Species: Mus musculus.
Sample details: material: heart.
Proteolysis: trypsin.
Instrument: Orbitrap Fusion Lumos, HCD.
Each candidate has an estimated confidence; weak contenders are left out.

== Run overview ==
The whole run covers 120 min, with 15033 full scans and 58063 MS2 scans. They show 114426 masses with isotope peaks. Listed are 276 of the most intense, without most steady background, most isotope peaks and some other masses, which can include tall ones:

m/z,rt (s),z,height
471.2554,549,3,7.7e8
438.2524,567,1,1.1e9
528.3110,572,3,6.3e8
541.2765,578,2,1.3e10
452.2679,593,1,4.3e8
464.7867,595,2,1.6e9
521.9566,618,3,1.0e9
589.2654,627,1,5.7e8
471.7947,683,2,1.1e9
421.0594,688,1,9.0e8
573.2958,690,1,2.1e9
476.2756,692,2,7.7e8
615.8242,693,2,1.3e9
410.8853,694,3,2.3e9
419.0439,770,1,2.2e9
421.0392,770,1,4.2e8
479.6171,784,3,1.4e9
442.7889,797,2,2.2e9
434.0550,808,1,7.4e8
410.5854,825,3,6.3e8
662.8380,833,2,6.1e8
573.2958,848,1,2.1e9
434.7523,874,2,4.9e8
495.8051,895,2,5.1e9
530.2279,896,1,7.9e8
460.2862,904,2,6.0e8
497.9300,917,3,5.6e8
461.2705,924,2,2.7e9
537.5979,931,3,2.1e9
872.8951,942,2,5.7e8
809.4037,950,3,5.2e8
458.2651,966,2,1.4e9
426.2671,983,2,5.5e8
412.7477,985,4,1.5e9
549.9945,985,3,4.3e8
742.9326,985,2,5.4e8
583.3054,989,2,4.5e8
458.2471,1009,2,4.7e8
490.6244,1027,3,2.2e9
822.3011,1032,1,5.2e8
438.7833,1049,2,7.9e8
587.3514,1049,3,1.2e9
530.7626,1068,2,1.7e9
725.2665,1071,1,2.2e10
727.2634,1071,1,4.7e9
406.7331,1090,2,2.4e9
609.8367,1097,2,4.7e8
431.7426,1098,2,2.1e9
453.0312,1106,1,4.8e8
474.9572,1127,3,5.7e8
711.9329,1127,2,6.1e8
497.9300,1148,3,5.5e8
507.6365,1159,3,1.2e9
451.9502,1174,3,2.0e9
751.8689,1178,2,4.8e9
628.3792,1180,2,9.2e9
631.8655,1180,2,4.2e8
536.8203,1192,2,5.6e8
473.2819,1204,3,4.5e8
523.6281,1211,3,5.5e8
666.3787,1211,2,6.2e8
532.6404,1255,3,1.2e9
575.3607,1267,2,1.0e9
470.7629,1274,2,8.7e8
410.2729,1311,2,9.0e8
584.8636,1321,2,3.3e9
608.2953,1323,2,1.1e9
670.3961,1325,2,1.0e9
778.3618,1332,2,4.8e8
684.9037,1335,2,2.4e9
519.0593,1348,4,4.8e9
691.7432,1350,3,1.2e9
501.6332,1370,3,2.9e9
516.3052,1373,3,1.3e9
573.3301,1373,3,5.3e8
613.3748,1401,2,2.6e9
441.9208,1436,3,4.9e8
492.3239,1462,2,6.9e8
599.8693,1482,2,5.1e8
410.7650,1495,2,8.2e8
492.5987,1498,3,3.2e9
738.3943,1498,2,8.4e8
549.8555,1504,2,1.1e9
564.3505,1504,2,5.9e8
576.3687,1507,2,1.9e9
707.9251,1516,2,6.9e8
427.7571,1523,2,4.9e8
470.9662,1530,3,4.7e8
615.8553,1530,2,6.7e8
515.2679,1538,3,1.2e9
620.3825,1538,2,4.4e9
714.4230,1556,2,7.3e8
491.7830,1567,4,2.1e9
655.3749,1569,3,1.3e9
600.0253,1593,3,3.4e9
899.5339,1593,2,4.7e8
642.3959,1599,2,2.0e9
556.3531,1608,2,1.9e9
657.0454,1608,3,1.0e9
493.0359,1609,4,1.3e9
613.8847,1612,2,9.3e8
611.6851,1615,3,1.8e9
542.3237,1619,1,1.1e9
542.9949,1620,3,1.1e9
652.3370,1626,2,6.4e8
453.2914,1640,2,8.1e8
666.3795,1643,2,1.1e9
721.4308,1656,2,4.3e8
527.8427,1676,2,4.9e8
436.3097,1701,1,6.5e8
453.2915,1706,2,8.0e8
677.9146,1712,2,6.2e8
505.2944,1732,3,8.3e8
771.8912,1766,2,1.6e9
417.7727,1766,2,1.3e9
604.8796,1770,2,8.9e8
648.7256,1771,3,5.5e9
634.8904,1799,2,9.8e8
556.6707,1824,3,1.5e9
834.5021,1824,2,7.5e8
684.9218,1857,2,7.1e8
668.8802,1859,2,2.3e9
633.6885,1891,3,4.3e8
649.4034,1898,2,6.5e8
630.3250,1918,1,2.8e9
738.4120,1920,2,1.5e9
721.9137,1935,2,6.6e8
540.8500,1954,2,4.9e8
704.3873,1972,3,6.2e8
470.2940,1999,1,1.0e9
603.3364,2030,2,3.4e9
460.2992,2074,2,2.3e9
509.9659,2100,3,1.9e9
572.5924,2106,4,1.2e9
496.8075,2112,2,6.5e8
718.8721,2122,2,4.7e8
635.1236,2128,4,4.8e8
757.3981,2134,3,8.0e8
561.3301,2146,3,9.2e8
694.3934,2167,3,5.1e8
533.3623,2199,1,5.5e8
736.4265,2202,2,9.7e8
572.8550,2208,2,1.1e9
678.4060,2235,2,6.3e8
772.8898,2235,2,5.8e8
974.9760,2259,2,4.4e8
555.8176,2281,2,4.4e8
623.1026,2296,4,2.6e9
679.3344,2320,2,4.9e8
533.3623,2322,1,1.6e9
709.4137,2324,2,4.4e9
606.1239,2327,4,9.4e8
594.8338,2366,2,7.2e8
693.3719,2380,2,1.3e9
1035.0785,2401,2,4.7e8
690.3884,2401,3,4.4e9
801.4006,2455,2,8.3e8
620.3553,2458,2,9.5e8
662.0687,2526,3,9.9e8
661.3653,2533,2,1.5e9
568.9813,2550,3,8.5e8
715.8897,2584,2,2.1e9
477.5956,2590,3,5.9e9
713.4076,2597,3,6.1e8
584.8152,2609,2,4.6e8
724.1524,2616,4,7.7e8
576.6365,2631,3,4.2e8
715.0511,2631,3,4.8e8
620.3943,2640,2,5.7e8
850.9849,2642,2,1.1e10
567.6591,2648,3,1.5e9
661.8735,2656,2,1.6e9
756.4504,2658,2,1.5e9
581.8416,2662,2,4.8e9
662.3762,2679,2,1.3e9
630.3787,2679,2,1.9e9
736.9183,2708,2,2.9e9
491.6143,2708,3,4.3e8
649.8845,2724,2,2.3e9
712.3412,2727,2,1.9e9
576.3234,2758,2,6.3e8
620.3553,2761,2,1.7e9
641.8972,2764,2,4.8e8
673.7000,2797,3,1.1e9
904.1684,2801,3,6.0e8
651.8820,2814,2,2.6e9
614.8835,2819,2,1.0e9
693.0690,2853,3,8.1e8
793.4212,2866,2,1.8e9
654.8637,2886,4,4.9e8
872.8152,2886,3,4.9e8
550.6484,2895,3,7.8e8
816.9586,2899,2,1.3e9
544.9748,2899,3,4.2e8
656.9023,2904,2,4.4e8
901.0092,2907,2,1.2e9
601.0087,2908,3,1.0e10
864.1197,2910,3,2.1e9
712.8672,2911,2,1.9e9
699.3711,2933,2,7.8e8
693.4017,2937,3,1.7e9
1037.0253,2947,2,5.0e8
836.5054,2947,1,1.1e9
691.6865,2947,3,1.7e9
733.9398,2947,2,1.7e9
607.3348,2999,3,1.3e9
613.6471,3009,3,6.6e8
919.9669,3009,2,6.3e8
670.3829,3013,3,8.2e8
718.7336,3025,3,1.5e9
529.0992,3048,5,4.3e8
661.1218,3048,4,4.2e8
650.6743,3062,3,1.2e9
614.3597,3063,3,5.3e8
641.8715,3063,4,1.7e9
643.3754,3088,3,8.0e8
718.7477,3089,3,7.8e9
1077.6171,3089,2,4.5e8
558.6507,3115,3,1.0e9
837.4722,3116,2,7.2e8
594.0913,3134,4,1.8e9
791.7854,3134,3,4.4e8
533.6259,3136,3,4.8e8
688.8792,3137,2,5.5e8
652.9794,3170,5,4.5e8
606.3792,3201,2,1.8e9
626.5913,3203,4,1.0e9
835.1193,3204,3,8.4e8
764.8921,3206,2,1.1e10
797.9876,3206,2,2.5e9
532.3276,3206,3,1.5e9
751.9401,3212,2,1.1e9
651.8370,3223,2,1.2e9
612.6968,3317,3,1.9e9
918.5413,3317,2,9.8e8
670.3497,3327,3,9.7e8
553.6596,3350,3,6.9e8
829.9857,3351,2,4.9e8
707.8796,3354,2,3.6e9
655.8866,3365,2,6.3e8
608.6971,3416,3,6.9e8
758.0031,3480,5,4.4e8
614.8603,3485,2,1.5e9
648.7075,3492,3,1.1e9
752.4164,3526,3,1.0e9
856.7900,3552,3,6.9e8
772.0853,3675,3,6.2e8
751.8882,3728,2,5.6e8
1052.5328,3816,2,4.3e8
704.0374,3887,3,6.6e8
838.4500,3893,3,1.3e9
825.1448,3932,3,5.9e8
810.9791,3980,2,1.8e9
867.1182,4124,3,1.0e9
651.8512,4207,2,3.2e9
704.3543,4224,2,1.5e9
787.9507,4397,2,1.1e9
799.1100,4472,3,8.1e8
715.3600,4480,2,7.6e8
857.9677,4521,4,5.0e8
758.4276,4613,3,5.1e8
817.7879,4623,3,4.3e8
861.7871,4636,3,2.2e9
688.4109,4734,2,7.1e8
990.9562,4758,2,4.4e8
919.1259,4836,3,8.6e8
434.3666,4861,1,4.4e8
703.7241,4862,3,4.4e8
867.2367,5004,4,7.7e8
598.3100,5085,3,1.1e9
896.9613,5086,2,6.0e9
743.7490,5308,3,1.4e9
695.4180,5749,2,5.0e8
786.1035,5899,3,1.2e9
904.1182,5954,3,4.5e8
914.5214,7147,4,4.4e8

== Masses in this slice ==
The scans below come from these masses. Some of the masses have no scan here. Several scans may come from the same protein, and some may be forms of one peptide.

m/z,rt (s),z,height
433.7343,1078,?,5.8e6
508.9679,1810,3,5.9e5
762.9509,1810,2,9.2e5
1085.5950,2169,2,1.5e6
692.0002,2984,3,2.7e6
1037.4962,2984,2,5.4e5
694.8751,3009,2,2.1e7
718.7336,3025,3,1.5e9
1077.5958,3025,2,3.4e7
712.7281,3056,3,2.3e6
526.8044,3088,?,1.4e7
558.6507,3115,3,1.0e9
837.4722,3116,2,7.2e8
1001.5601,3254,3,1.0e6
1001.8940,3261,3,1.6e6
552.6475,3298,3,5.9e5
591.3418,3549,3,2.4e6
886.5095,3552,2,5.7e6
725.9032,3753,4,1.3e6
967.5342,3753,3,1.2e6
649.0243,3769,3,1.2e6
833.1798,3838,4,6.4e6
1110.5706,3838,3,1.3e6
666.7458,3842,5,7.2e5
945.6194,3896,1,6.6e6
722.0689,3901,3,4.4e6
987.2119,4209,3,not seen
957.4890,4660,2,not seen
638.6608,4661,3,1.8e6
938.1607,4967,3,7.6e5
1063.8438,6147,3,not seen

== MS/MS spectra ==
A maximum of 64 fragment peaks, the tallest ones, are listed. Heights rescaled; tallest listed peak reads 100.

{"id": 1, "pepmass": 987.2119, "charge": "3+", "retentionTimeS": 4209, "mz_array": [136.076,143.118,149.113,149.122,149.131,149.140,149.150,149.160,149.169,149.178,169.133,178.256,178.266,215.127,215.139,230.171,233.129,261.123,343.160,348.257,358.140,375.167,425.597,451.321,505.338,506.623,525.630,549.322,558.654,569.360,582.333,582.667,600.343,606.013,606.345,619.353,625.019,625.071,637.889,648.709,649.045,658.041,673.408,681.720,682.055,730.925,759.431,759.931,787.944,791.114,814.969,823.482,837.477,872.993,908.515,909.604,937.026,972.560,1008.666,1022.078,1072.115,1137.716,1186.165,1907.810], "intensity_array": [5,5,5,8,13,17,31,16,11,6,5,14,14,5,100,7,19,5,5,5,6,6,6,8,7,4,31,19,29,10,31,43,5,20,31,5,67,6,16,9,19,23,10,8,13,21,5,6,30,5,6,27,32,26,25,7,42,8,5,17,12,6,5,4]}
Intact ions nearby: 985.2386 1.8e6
Peptide: (+304.21)-TK(+304.21)AVEHADGGVAAGVAVLDNPYPV isolated at M+1
Probability: 0.90
Alternative assignments: (+304.21)-TK(+304.21)AVEHADGGVAAGVAVLDN(+0.98)PYPV 0.05
Protein: Glutathione synthetase (Gss, P51855)
What each peak is, assuming the first:
136.076  imm. Y
215.139  y_2
343.160  int. LDN
375.167  int. NPY
569.360  b_5²⁺
637.889  b_6²⁺
673.408  b_7²⁺
730.925  b_8²⁺
759.431  b_9²⁺
759.931  b_9²⁺ iso1
787.944  b_10²⁺
837.477  b_11²⁺
872.993  b_12²⁺
908.515  b_13²⁺
909.604  b_3
937.026  b_14²⁺
1008.666  b_4
1022.078  b_16²⁺
1137.716  b_5

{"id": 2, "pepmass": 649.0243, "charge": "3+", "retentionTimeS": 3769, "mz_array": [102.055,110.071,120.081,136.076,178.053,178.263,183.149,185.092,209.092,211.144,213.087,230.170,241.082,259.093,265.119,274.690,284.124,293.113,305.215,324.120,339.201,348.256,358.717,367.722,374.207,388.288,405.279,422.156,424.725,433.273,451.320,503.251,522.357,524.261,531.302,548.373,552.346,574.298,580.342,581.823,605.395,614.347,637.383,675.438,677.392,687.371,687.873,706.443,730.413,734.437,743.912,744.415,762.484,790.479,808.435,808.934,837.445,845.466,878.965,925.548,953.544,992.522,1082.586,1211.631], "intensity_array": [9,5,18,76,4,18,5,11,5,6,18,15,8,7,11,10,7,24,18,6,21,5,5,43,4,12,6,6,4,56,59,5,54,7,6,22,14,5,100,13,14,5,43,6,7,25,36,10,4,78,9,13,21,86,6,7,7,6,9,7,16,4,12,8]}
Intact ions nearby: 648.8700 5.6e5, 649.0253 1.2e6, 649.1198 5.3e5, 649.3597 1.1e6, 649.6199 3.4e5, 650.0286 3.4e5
Peptide: (+304.21)-QFPLYEEPDAK(+304.21)
Probability: 0.99
Alternative assignments: none in contention
Protein: A-kinase anchor protein 8 (Akap8, Q9DBR0)
What each peak is:
102.055  imm. E
120.081  imm. F
136.076  imm. Y
183.149  int. PL-CO
185.092  int. PD-CO
211.144  int. PL
213.087  int. PD
241.082  int. EE-H2O
259.093  int. EE
265.119  int. YE-CO
284.124  int. PDA
293.113  int. YE
305.215  intact tag
358.717  y_4-H2O²⁺
367.722  y_4²⁺
374.207  int. PLY
405.279  a_1
422.156  int. YEE
433.273  b_1
451.320  y_1
503.251  int. PLYE
522.357  y_2
552.346  a_2
580.342  b_2
637.383  y_3
677.392  b_3
734.437  y_4
762.484  a_4
790.479  b_4
845.466  y_5-H2O
925.548  a_5
953.544  b_5
992.522  y_6
1082.586  b_6
1211.631  b_7

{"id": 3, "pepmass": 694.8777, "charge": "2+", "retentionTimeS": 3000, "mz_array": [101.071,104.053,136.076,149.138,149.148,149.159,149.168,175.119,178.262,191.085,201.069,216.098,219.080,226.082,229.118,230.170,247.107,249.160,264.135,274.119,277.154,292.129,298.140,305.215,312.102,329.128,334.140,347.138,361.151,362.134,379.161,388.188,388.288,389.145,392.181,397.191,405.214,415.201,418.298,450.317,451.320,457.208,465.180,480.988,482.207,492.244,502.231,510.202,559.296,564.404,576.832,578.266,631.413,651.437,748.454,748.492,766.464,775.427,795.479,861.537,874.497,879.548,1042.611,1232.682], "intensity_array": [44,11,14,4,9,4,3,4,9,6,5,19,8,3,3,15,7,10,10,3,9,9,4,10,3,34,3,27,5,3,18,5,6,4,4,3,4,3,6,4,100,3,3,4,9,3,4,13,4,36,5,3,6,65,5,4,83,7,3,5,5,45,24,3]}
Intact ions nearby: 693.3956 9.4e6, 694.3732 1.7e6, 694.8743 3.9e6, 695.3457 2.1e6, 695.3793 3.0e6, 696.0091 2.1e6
Peptide: MSQYLDSLK(+304.21)
Probability: 0.99
Alternative assignments: none in contention
Protein: NADH-cytochrome b5 reductase 1 (Cyb5r1, Q9DB73)
What each peak is:
101.071  imm. Q
104.053  imm. M
136.076  imm. Y
191.085  a_2
201.069  b_2-H2O
216.098  int. SQ
219.080  b_2
229.118  int. LD
249.160  int. YL-CO
264.135  int. QY-CO
277.154  int. YL
292.129  int. QY
305.215  intact tag
329.128  b_3-H2O
347.138  b_3
361.151  int. SQY-H2O
379.161  int. SQY
392.181  int. YLD
405.214  int. QYL
451.320  y_1
482.207  a_4
492.244  int. SQYL
510.202  b_4
564.404  y_2
576.832  y_7-H2O²⁺
651.437  y_3
748.454  y_4-H2O
766.464  y_4
861.537  y_5-H2O
879.548  y_5
1042.611  y_6

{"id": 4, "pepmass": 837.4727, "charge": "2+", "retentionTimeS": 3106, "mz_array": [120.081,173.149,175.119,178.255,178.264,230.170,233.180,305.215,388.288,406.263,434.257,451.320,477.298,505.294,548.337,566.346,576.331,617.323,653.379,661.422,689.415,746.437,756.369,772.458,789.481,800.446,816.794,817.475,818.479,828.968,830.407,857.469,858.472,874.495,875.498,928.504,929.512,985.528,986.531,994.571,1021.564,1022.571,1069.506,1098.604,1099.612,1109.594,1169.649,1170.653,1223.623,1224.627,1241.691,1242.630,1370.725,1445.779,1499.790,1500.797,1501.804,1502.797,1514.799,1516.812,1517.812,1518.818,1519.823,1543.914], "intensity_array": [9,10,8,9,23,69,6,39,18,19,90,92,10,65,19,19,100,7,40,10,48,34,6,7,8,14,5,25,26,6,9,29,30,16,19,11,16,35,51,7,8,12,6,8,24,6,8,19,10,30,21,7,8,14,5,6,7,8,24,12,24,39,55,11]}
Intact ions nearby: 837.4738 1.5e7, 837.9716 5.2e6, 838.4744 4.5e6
Peptide: (+304.21)-EAALGAGFSDK(+304.21)
Probability: 0.99
Alternative assignments: none in contention
Protein: Trifunctional enzyme subunit beta, mitochondrial (Hadhb, Q99JY0)
What each peak is:
120.081  imm. F
305.215  intact tag
406.263  a_1
434.257  b_1
451.320  y_1
477.298  a_2
505.294  b_2
548.337  a_3
566.346  y_2
576.331  b_3
653.379  y_3
661.422  a_4
689.415  b_4
746.437  b_5
789.481  a_6
800.446  y_4
817.475  b_6
818.479  b_6 iso1
857.469  y_5
858.472  y_5 iso1
874.495  b_7
928.504  y_6
985.528  y_7
1021.564  b_8
1098.604  y_8
1169.649  y_9
1223.623  b_10

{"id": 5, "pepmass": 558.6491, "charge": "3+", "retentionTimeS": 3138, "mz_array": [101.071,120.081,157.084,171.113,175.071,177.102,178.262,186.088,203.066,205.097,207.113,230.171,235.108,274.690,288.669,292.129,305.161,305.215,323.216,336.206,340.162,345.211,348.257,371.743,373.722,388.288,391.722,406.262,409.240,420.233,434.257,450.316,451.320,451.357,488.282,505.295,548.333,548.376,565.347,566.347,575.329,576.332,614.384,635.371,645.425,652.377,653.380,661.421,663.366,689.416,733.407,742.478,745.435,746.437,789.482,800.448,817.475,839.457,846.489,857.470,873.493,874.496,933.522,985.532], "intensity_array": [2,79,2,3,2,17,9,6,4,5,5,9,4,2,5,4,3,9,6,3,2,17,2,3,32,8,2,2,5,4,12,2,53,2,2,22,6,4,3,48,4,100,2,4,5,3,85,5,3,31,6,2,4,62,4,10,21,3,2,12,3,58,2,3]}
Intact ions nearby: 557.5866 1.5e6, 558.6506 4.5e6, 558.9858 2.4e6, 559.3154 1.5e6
Same neutral mass as scan 4, in a different charge state. Recurring here: scan 4's b_6, b_7, y_1, y_2, y_3, y_4, y_5 and y_7.
Peptide: (+304.21)-EAALGAGFSDK(+304.21)
Probability: 0.99
Alternative assignments: none in contention
Protein: Trifunctional enzyme subunit beta, mitochondrial (Hadhb, Q99JY0)
What each peak is:
120.081  imm. F
171.113  int. LG
175.071  int. SD-CO
177.102  int. GF-CO
186.088  int. GAG
203.066  int. SD
205.097  int. GF
207.113  int. FS-CO
235.108  int. FS
292.129  int. GFS
305.215  intact tag
391.722  y_4-H2O²⁺
406.262  a_1
420.233  y_5-H2O²⁺
434.257  b_1
451.320  y_1
505.295  b_2
548.333  a_3
566.347  y_2
576.332  b_3
635.371  y_3-H2O
653.380  y_3
661.421  a_4
689.416  b_4
746.437  b_5
789.482  a_6
800.448  y_4
817.475  b_6
839.457  y_5-H2O
857.470  y_5
874.496  b_7
985.532  y_7

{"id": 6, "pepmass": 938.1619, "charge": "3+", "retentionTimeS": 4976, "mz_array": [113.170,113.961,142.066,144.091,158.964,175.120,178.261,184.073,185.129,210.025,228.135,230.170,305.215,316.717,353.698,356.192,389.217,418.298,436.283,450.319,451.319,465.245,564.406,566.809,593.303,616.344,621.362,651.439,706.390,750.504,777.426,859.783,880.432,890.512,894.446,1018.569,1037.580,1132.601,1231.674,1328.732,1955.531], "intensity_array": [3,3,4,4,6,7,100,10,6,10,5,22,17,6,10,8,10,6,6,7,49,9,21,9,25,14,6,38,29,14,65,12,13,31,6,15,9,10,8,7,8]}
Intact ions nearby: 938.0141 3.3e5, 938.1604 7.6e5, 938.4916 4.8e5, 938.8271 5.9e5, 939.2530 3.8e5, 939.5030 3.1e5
Peptide: (+304.21)-C(+57.02)QLALQNVLNDSDDGDVSLK(+304.21)
Probability: 0.99
Alternative assignments: none in contention
Protein: Alpha-ketoglutarate-dependent dioxygenase FTO (Fto, Q8BGW1)
What each peak is:
185.129  int. LA
228.135  int. LN
305.215  intact tag
356.192  int. LQN
451.319  y_1
465.245  b_1
564.406  y_2
593.303  b_2
651.439  y_3
706.390  b_3
750.504  y_4
777.426  b_4
890.512  b_5
1018.569  b_6
1037.580  y_7
1132.601  b_7
1231.674  b_8

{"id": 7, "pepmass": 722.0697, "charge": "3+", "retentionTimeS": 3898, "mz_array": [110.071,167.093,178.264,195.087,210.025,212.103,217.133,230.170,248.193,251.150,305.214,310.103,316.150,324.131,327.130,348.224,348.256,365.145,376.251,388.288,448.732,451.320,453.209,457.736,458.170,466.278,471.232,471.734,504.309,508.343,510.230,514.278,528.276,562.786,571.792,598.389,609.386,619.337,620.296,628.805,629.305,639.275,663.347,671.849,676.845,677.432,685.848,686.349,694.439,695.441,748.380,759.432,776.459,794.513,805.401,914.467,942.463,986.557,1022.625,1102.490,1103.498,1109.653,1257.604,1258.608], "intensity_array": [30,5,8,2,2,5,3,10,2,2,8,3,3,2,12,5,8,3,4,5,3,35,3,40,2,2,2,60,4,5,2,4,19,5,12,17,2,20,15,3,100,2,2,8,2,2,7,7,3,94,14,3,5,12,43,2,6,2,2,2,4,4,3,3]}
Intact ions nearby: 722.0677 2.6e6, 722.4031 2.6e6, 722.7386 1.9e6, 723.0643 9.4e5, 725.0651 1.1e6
Peptide: (+304.21)-AQDEGHLSDIVPFK(+304.21)
Probability: 0.99
Alternative assignments: none in contention
Protein: Trifunctional enzyme subunit beta, mitochondrial (Hadhb, Q99JY0)
What each peak is:
110.071  imm. H
167.093  int. GH-CO
195.087  int. GH
251.150  int. HL
305.214  intact tag
316.150  int. LSD
324.131  int. EGH
348.224  y_3²⁺
348.256  a_1
376.251  b_1
451.320  y_1
453.209  int. HLSD
471.734  b_6²⁺
504.309  b_2
528.276  b_7²⁺
562.786  b_8-H2O²⁺
571.792  b_8²⁺
598.389  y_2
619.337  b_3
620.296  b_9-H2O²⁺
629.305  b_9²⁺
676.845  b_10-H2O²⁺
677.432  y_3-H2O
685.848  b_10²⁺
686.349  b_10²⁺ iso1
695.441  y_3
748.380  b_4
794.513  y_4
805.401  b_5
914.467  a_6
942.463  b_6
1022.625  y_6
1109.653  y_7
1257.604  b_9
1258.608  b_9 iso1

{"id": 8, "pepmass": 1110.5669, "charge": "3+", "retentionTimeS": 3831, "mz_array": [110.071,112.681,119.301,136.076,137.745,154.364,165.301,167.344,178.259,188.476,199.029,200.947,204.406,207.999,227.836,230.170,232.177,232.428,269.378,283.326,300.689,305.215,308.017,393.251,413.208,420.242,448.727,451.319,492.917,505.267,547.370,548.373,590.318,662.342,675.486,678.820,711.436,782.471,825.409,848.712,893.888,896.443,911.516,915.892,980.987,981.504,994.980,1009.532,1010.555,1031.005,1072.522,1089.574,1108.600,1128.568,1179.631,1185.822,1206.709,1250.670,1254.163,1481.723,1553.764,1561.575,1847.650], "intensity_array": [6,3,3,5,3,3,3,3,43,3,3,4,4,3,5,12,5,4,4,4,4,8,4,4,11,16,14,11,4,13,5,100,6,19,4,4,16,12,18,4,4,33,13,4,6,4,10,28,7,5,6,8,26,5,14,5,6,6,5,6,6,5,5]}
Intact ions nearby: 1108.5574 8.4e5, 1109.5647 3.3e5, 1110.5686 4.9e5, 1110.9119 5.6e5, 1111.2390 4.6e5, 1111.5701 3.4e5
Peptide: (+304.21)-DGGQYALVAAC(+57.02)AAGGQGHAM(+15.99)IVEAYPK(+304.21)
Probability: 0.99
Alternative assignments: none in contention
Protein: Trifunctional enzyme subunit beta, mitochondrial (Hadhb, Q99JY0)
What each peak is:
110.071  imm. H
136.076  imm. Y
305.215  intact tag
420.242  b_1
451.319  y_1
548.373  y_2
662.342  b_4
711.436  y_3
782.471  y_4
825.409  b_5
896.443  b_6
911.516  y_5
994.980  b_18²⁺
1009.532  b_7
1108.600  b_8
1179.631  b_9
1206.709  y_8-CH4SO
1250.670  b_10
1481.723  b_12

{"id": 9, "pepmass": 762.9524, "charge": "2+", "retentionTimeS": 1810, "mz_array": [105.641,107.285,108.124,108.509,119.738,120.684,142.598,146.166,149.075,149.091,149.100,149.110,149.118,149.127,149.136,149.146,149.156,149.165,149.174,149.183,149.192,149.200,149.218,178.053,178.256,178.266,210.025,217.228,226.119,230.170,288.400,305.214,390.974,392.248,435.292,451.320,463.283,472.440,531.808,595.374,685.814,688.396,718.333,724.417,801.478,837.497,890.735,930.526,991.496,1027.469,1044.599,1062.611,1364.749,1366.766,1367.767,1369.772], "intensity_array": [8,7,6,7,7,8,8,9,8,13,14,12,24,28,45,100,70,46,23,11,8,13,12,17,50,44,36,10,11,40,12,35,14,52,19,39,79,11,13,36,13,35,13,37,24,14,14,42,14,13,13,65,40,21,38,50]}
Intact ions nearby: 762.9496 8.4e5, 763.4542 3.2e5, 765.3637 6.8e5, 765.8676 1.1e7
Peptide: (+304.21)-SAPQIEGSK(+304.21)
Probability: 0.99
Alternative assignments: none in contention
Protein: WAS/WASL-interacting protein family member 3 (Wipf3, P0C7L0)
What each peak is:
305.214  intact tag
392.248  b_1
435.292  a_2
451.320  y_1
463.283  b_2
531.808  y_7²⁺
595.374  y_3
688.396  b_4
724.417  y_4
801.478  b_5
837.497  y_5
930.526  b_6
1044.599  y_7-H2O
1062.611  y_7

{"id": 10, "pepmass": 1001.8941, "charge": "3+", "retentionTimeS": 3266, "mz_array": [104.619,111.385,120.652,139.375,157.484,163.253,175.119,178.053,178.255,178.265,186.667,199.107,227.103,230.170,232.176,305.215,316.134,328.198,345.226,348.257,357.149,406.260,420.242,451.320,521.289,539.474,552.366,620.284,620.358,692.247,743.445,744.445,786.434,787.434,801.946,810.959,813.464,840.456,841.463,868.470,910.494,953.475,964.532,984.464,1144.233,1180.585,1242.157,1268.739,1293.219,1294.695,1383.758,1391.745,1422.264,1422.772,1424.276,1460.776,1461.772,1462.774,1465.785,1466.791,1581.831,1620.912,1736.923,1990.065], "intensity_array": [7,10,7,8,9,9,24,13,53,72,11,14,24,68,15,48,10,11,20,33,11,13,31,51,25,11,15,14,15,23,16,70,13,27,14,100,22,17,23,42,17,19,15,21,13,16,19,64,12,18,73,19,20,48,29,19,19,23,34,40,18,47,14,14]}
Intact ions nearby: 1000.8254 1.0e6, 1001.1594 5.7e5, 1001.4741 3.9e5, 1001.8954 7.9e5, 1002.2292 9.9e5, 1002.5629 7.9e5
Peptide: (+304.21)-DTVTK(+304.21)DN(+0.98)GIRPSSLEQMAK(+304.21)
Probability: 0.70
Alternative assignments: anything else 0.30
Protein: Trifunctional enzyme subunit beta, mitochondrial (Hadhb, Q99JY0), if the peptide is right
What each peak is:
305.215  intact tag
420.242  b_1
451.320  y_1
521.289  b_2
620.358  b_3
801.946  y_12-H2O²⁺
810.959  y_12²⁺
868.470  y_13²⁺
910.494  y_5
1268.739  b_6
1294.695  y_9
1383.758  b_7
1422.772  b_8-H2O
1620.912  y_12

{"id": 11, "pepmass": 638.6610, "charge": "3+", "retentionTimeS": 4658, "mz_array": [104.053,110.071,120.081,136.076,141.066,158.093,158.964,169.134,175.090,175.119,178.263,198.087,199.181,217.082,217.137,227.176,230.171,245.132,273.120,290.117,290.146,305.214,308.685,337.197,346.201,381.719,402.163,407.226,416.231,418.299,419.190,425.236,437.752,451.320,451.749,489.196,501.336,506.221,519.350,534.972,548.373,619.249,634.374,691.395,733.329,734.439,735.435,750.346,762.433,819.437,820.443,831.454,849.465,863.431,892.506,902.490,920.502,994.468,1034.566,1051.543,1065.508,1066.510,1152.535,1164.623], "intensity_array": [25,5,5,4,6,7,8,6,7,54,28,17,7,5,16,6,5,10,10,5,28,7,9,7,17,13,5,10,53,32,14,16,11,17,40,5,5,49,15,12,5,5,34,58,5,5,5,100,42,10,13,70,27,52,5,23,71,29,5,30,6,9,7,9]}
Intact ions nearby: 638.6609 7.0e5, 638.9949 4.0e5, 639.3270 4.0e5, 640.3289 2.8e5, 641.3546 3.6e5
Peptide: (+304.21)-LTDGASAMLIMSEDR
Probability: 0.99
Alternative assignments: none in contention
Protein: Trifunctional enzyme subunit beta, mitochondrial (Hadhb, Q99JY0)
What each peak is:
104.053  imm. M
158.093  y_1-NH3
175.119  y_1
199.181  int. LI-CO
217.082  int. TD
217.137  int. ML-CO
227.176  int. LI
245.132  int. ML
273.120  y_2-NH3
290.117  int. SAM
290.146  y_2
305.214  intact tag
402.163  y_3-NH3
418.299  b_1
419.190  y_3
489.196  y_4-NH3
501.336  b_2-H2O
506.221  y_4
519.350  b_2
619.249  y_5-H2O
634.374  b_3
691.395  b_4
734.439  a_5
750.346  y_6
762.433  b_5
831.454  b_6-H2O
849.465  b_6
863.431  y_7
892.506  a_7
902.490  b_7-H2O
920.502  b_7
994.468  y_8
1051.543  b_8
1065.508  y_9
1152.535  y_10
1164.623  b_9

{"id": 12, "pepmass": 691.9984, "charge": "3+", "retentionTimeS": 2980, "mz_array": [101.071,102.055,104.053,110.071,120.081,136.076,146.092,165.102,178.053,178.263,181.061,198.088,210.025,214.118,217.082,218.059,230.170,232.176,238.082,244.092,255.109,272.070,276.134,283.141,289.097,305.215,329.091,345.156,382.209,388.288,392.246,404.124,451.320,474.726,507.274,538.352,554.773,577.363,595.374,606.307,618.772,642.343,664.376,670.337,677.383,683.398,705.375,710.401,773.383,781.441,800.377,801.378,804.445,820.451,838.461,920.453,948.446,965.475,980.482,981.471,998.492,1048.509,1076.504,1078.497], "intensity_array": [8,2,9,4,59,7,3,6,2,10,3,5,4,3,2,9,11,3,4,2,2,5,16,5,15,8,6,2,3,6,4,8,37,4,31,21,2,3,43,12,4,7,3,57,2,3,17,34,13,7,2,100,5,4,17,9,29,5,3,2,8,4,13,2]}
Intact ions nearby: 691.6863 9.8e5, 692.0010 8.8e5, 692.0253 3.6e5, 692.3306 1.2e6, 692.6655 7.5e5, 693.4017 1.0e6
Peptide: (+304.21)-SDYMFQC(+57.02)GADGSK(+304.21)
Probability: 0.99
Alternative assignments: none in contention
Protein: Glutathione synthetase (Gss, P51855)
What each peak is:
101.071  imm. Q
104.053  imm. M
120.081  imm. F
136.076  imm. Y
218.059  int. C(+57.02)G
244.092  int. GAD
276.134  int. FQ
289.097  int. QC(+57.02)
305.215  intact tag
392.246  b_1
404.124  int. C(+57.02)GAD
451.320  y_1
507.274  b_2
538.352  y_2
554.773  y_8-H2O²⁺
577.363  y_3-H2O
595.374  y_3
642.343  a_3
670.337  b_3
710.401  y_4
773.383  a_4
781.441  y_5
801.378  b_4
820.451  y_6-H2O
838.461  y_6
920.453  a_5
948.446  b_5
980.482  y_7-H2O
981.471  y_7-NH3
998.492  y_7
1048.509  a_6
1076.504  b_6

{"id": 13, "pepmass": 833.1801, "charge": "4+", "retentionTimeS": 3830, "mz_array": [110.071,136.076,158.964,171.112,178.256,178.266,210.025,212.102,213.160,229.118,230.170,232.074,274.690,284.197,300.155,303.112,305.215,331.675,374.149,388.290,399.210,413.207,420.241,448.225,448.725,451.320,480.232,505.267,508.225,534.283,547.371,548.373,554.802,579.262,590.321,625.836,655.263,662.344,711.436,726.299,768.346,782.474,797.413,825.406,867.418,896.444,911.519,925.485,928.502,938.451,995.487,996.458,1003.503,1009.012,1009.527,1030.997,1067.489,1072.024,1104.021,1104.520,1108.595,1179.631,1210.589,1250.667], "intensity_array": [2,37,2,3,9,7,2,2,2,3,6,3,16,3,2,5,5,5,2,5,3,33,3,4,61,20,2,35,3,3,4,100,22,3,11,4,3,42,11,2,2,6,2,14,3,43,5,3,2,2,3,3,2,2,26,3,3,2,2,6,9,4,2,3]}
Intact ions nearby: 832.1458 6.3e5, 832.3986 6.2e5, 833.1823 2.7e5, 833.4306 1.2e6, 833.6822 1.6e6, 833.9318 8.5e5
The same neutral mass as scan 8, in a different charge state and at about the same time. Recurring here: that scan's b_8, b_9, b_10, y_1, y_2, y_3, y_4 and y_5.
Peptide: (+304.21)-DGGQYALVAAC(+57.02)AAGGQGHAM(+15.99)IVEAYPK(+304.21)
Probability: 0.99
Alternative assignments: none in contention
Protein: Trifunctional enzyme subunit beta, mitochondrial (Hadhb, Q99JY0)
What each peak is:
110.071  imm. H
136.076  imm. Y
171.112  int. VA
213.160  int. LV
229.118  int. VE
232.074  int. AC(+57.02)
274.690  y_2²⁺
284.197  int. ALV
300.155  int. VEA
303.112  int. AAC(+57.02)
305.215  intact tag
374.149  int. AAC(+57.02)A
420.241  b_1
451.320  y_1
534.283  b_3
548.373  y_2
662.344  b_4
711.436  y_3
782.474  y_4
797.413  a_5
825.406  b_5
896.444  b_6
911.519  y_5
1009.527  b_7
1104.021  b_20²⁺
1104.520  b_20²⁺ iso1
1108.595  b_8
1179.631  b_9
1250.667  b_10

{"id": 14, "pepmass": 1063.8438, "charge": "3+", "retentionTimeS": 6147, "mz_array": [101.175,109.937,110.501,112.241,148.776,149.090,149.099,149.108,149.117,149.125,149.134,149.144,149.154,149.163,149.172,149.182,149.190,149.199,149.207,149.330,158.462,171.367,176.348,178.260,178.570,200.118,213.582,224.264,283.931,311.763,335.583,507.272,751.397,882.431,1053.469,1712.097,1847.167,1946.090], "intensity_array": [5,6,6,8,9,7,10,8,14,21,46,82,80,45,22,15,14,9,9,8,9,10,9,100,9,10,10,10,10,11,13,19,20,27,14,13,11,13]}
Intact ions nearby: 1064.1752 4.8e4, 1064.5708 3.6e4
Peptide: (+304.21)-SDPFMPPSASEPLSTTWNELNYMGGR isolated at M+1
Probability: 0.60
Alternative assignments: anything else 0.40
Protein: A-kinase anchor protein 8 (Akap8, Q9DBR0), if the peptide is right
What each peak is:
507.272  b_2
751.397  b_4
882.431  b_5
1053.469  y_9

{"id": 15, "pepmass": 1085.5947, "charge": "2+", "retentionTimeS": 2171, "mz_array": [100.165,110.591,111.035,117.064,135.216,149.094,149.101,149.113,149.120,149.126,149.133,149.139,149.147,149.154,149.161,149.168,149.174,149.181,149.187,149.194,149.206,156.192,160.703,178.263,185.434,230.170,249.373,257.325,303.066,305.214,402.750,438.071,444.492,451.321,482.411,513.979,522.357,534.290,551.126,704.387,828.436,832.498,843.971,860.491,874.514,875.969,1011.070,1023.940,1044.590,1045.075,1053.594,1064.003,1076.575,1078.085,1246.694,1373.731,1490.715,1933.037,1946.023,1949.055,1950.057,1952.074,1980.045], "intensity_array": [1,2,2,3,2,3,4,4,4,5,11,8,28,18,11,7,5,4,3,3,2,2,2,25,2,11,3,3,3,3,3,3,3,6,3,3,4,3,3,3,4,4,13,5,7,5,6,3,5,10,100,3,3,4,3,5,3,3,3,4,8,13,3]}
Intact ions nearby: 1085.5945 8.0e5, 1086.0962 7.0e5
Peptide: (+304.21)-DNGIRPSSLEQM(+15.99)AK(+304.21)
Probability: 0.90
Alternative assignments: none in contention
Protein: Trifunctional enzyme subunit beta, mitochondrial (Hadhb, Q99JY0)
What each peak is:
305.214  intact tag
451.321  y_1
522.357  y_2
534.290  b_2
704.387  b_4
832.498  a_5
843.971  y_13-CH4SO²⁺
860.491  b_5
875.969  y_13²⁺
1044.590  b_7
1053.594  parent-CH4SO²⁺
1076.575  parent-H2O²⁺
1246.694  y_9-CH4SO
1373.731  b_10

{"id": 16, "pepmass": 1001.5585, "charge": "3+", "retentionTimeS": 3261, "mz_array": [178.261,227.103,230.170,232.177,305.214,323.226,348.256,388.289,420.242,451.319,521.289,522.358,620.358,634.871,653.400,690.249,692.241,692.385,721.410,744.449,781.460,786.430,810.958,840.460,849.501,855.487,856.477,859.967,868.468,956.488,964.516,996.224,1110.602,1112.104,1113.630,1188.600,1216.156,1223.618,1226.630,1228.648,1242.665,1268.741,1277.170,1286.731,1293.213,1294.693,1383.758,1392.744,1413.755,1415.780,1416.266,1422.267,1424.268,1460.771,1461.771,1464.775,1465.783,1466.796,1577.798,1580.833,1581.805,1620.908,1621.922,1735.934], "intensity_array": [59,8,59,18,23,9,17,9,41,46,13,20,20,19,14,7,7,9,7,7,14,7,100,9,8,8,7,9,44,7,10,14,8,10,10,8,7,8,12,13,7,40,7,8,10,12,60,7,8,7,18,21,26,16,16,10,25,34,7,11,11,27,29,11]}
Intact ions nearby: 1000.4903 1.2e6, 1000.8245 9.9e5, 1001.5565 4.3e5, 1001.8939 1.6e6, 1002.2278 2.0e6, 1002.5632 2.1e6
Peptide: (+304.21)-DTVTK(+304.21)DNGIRPSSLEQMAK(+304.21)
Probability: 0.90
Alternative assignments: none in contention
Protein: Trifunctional enzyme subunit beta, mitochondrial (Hadhb, Q99JY0)
What each peak is:
305.214  intact tag
420.242  b_1
451.319  y_1
521.289  b_2
522.358  y_2
620.358  b_3
634.871  b_6²⁺
653.400  y_3
721.410  b_4
781.460  y_4
810.958  y_12²⁺
1110.602  y_7
1268.741  b_6
1294.693  y_9
1620.908  y_12
1621.922  y_12 iso1

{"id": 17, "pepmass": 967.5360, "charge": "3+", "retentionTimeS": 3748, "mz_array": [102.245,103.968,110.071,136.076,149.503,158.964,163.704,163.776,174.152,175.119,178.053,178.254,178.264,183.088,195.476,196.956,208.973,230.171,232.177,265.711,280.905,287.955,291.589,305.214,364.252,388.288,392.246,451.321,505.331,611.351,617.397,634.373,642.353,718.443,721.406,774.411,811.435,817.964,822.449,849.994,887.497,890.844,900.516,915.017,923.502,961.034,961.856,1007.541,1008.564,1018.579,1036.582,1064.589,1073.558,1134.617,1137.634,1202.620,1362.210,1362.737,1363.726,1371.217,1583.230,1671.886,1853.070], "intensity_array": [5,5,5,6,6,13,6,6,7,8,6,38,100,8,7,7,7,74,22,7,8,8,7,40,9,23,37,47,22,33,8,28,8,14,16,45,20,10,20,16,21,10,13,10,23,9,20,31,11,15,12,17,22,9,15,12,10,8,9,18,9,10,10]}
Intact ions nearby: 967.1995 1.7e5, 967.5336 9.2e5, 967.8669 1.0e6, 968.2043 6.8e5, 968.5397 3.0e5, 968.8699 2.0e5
Peptide: (+304.21)-SLESTTLTEK(+304.21)EGEIYC(+57.02)K(+304.21)
Probability: 0.99
Alternative assignments: none in contention
Protein: Cysteine and glycine-rich protein 2 (Csrp2, P97314)
What each peak is:
136.076  imm. Y
305.214  intact tag
364.252  a_1
392.246  b_1
451.321  y_1
505.331  b_2
611.351  y_2
634.373  b_3
721.406  b_4
774.411  y_3
817.964  y_8²⁺
822.449  b_5
849.994  b_10²⁺
887.497  y_4
923.502  b_6
961.856  parent-NH3³⁺
1007.541  b_13²⁺
1018.579  b_7-H2O
1036.582  b_7
1073.558  y_6
1137.634  b_8
1202.620  y_7

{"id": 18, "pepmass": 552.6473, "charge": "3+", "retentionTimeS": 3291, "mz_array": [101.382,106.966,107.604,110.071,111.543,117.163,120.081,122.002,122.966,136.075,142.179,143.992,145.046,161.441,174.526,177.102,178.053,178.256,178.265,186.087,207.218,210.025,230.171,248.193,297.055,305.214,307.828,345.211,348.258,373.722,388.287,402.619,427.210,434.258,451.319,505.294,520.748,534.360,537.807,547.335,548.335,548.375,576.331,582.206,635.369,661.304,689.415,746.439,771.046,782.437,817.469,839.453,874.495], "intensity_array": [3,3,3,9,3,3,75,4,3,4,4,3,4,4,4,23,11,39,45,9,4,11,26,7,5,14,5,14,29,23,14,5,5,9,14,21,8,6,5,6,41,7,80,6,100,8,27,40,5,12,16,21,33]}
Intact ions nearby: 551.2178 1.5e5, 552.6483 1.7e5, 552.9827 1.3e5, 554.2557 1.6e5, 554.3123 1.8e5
Relative to scan 5, the neutral mass is about 18.01 Da lighter. Shared peaks include scan 5's b_1, b_2, b_3, b_4, b_5, b_6, b_7 and y_1. Shifted by that mass: scan 5's y_2 to 548.335, y_3 to 635.369, y_4 to 782.437, y_5 to 839.453.
Peptide: (+304.21)-EAALGAGFSD(-18.01)K(+304.21)
Probability: 0.90
Alternative assignments: none in contention
Protein: Trifunctional enzyme subunit beta, mitochondrial (Hadhb, Q99JY0)
What each peak is:
120.081  imm. F
186.087  int. GAG
305.214  intact tag
434.258  b_1
451.319  y_1
505.294  b_2
548.335  y_2
576.331  b_3
635.369  y_3
689.415  b_4
746.439  b_5
782.437  y_4
817.469  b_6
839.453  y_5
874.495  b_7

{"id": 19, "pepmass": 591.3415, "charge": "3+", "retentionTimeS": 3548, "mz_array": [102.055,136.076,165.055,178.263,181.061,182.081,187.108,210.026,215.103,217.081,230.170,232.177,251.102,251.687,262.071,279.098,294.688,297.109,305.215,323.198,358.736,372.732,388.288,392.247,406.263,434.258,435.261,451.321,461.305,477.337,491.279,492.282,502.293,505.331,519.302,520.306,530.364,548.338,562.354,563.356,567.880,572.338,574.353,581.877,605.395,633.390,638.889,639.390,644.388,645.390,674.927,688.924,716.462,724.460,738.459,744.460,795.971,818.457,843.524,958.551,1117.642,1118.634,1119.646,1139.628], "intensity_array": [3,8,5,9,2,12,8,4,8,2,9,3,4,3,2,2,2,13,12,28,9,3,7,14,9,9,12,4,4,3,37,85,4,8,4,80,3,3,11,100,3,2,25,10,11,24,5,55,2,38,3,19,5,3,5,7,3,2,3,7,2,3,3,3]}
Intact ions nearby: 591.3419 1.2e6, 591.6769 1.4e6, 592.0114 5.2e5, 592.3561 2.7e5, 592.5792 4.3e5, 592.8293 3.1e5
Peptide: (+304.21)-TNIPK(+304.21)DVVDY
Probability: 0.99
Alternative assignments: none in contention
Protein: Trifunctional enzyme subunit beta, mitochondrial (Hadhb, Q99JY0)
What each peak is:
136.076  imm. Y
182.081  y_1
279.098  y_2-H2O
297.109  y_2
305.215  intact tag
406.263  b_1
502.293  b_2-H2O
520.306  b_2
581.877  b_5²⁺
605.395  a_3
633.390  b_3
639.390  b_6²⁺
645.390  int. PK(+304.21)D
688.924  b_7²⁺
738.459  b_8²⁺
744.460  int. PK(+304.21)DV
795.971  b_9²⁺
843.524  int. PK(+304.21)DVV
958.551  int. PK(+304.21)DVVD
1139.628  y_7

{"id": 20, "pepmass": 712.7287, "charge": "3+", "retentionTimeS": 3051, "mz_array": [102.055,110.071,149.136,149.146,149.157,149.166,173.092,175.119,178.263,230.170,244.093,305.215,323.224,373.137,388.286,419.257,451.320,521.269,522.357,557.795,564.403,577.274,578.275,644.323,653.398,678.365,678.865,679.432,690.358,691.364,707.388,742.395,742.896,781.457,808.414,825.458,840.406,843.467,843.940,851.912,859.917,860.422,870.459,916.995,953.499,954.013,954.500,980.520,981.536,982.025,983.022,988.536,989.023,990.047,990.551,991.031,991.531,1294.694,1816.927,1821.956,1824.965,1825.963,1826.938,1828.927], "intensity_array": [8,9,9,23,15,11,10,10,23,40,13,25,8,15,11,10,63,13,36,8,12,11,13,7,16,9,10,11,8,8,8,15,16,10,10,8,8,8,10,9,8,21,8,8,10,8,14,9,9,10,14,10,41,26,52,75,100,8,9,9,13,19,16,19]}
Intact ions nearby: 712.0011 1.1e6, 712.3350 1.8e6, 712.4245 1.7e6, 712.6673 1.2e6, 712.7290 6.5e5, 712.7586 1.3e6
Peptide: unidentified

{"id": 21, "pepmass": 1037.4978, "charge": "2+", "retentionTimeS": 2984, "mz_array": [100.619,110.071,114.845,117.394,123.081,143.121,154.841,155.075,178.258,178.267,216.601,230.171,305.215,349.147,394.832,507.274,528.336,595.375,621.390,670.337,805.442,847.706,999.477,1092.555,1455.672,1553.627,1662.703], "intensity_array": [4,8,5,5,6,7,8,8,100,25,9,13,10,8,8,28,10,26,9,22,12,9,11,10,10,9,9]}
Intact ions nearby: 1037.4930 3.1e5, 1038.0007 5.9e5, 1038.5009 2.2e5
Same neutral mass as scan 12, in a different charge state and at about the same time. The peaks in common include scan 12's b_2, b_3 and y_3.
Peptide: (+304.21)-SDYMFQC(+57.02)GADGSK(+304.21)
Probability: 0.90
Alternative assignments: none in contention
Protein: Glutathione synthetase (Gss, P51855)
What each peak is:
305.215  intact tag
507.274  b_2
595.375  y_3
670.337  b_3

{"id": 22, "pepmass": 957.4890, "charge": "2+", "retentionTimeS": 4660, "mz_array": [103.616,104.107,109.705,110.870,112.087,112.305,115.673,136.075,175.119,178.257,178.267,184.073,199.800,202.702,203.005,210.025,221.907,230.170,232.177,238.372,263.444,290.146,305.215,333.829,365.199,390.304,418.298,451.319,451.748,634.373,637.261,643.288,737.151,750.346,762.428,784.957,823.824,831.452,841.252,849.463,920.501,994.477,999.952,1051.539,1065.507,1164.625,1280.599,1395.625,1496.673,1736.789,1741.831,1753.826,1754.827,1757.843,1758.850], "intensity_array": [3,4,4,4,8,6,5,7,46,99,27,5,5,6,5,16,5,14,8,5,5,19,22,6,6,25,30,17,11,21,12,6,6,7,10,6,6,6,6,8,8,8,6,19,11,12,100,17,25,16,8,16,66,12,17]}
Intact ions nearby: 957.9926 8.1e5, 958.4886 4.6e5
Same neutral mass as scan 11, in a different charge state and at about the same time. Shared peaks include scan 11's b_7, b_8, b_9, y_1, y_2, y_6, y_8 and y_9.
Peptide: (+304.21)-LTDGASAMLIMSEDR
Probability: 0.99
Alternative assignments: none in contention
Protein: Trifunctional enzyme subunit beta, mitochondrial (Hadhb, Q99JY0)
What each peak is:
112.087  imm. R-NH3
175.119  y_1
290.146  y_2
305.215  intact tag
390.304  a_1
418.298  b_1
634.373  b_3
637.261  y_5
750.346  y_6
762.428  b_5
831.452  b_6-H2O
849.463  b_6
920.501  b_7
994.477  y_8
1051.539  b_8
1065.507  y_9
1164.625  b_9
1280.599  y_12
1395.625  y_13
1496.673  y_14

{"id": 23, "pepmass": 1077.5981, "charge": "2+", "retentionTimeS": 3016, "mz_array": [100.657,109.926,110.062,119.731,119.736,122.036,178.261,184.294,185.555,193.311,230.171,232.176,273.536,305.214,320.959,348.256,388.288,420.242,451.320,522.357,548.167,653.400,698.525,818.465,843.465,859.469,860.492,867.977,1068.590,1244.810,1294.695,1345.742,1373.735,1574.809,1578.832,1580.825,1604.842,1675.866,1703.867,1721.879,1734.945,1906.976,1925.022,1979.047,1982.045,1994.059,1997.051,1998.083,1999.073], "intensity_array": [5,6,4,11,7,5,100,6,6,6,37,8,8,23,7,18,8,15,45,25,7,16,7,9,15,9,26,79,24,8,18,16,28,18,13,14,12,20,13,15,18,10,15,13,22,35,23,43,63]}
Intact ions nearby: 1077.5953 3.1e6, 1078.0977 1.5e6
Compared with scan 15, the neutral mass is about 15.99 Da lighter. Recurring here: scan 15's b_5, b_10, y_1 and y_2. Shifted by that mass, divided by the ion's charge: that scan's y_13²⁺ to 867.977.
Peptide: (+304.21)-DNGIRPSSLEQMAK(+304.21)
Probability: 0.90
Alternative assignments: none in contention
Protein: Trifunctional enzyme subunit beta, mitochondrial (Hadhb, Q99JY0)
What each peak is:
305.214  intact tag
420.242  b_1
451.320  y_1
522.357  y_2
653.400  y_3
843.465  b_5-NH3
859.469  y_13-NH3²⁺
860.492  b_5
867.977  y_13²⁺
1068.590  parent-H2O²⁺
1294.695  y_9
1345.742  a_10
1373.735  b_10
1675.866  a_13
1703.867  b_13
1734.945  y_13

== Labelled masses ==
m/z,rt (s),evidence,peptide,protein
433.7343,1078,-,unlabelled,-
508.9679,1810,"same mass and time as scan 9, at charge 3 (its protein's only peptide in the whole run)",(+304.21)-SAPQIEGSK(+304.21),Wipf3 (rests on one peptide)
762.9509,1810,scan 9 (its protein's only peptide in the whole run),(+304.21)-SAPQIEGSK(+304.21),Wipf3 (rests on one peptide)
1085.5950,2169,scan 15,(+304.21)-DNGIRPSSLEQM(+15.99)AK(+304.21),Hadhb
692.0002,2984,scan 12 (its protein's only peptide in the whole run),(+304.21)-SDYMFQC(+57.02)GADGSK(+304.21),Gss (rests on one peptide)
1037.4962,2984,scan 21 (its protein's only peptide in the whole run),(+304.21)-SDYMFQC(+57.02)GADGSK(+304.21),Gss (rests on one peptide)
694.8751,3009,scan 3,MSQYLDSLK(+304.21),Cyb5r1
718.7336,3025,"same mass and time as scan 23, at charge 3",(+304.21)-DNGIRPSSLEQMAK(+304.21),Hadhb
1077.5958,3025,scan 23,(+304.21)-DNGIRPSSLEQMAK(+304.21),Hadhb
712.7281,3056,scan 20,unlabelled,-
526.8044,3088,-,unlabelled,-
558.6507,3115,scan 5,(+304.21)-EAALGAGFSDK(+304.21),Hadhb
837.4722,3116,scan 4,(+304.21)-EAALGAGFSDK(+304.21),Hadhb
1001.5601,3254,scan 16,(+304.21)-DTVTK(+304.21)DNGIRPSSLEQMAK(+304.21),Hadhb
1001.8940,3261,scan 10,(+304.21)-DTVTK(+304.21)DN(+0.98)GIRPSSLEQMAK(+304.21) (uncertain),"Hadhb, if the peptide is right"
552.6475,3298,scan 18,(+304.21)-EAALGAGFSD(-18.01)K(+304.21),Hadhb
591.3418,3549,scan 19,(+304.21)-TNIPK(+304.21)DVVDY,Hadhb
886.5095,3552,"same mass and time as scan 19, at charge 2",(+304.21)-TNIPK(+304.21)DVVDY,Hadhb
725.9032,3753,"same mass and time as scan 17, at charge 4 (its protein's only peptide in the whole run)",(+304.21)-SLESTTLTEK(+304.21)EGEIYC(+57.02)K(+304.21),Csrp2 (rests on one peptide)
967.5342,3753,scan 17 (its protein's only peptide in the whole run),(+304.21)-SLESTTLTEK(+304.21)EGEIYC(+57.02)K(+304.21),Csrp2 (rests on one peptide)
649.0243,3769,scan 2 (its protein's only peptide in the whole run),(+304.21)-QFPLYEEPDAK(+304.21),Akap8 (rests on one peptide)
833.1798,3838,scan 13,(+304.21)-DGGQYALVAAC(+57.02)AAGGQGHAM(+15.99)IVEAYPK(+304.21),Hadhb
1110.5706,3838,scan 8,(+304.21)-DGGQYALVAAC(+57.02)AAGGQGHAM(+15.99)IVEAYPK(+304.21),Hadhb
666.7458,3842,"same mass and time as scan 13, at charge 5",(+304.21)-DGGQYALVAAC(+57.02)AAGGQGHAM(+15.99)IVEAYPK(+304.21),Hadhb
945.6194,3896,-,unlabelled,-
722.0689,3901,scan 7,(+304.21)-AQDEGHLSDIVPFK(+304.21),Hadhb
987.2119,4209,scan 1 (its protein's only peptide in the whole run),(+304.21)-TK(+304.21)AVEHADGGVAAGVAVLDNPYPV isolated at M+1,Gss (rests on one peptide)
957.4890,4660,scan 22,(+304.21)-LTDGASAMLIMSEDR,Hadhb
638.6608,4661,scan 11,(+304.21)-LTDGASAMLIMSEDR,Hadhb
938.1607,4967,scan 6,(+304.21)-C(+57.02)QLALQNVLNDSDDGDVSLK(+304.21),Fto
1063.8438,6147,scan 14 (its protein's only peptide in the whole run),(+304.21)-SDPFMPPSASEPLSTTWNELNYMGGR isolated at M+1 (uncertain),"Akap8, if the peptide is right (rests on one peptide)"

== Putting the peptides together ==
- Scans 1, 12 and 21: 2 peptides of Glutathione synthetase (Gss, P51855). These scans cover residues 126-138 and 451-474 of its 474 residues.
- Scans 4, 5, 7, 8, 11, 13, 15, 16, 18, 19, 22 and 23: 7 peptides of Trifunctional enzyme subunit beta, mitochondrial (Hadhb, Q99JY0). These scans cover residues 92-101, 119-129, 256-269, 274-292, 312-326 and 449-475 of its 475 residues. Scan 10 may belong here too.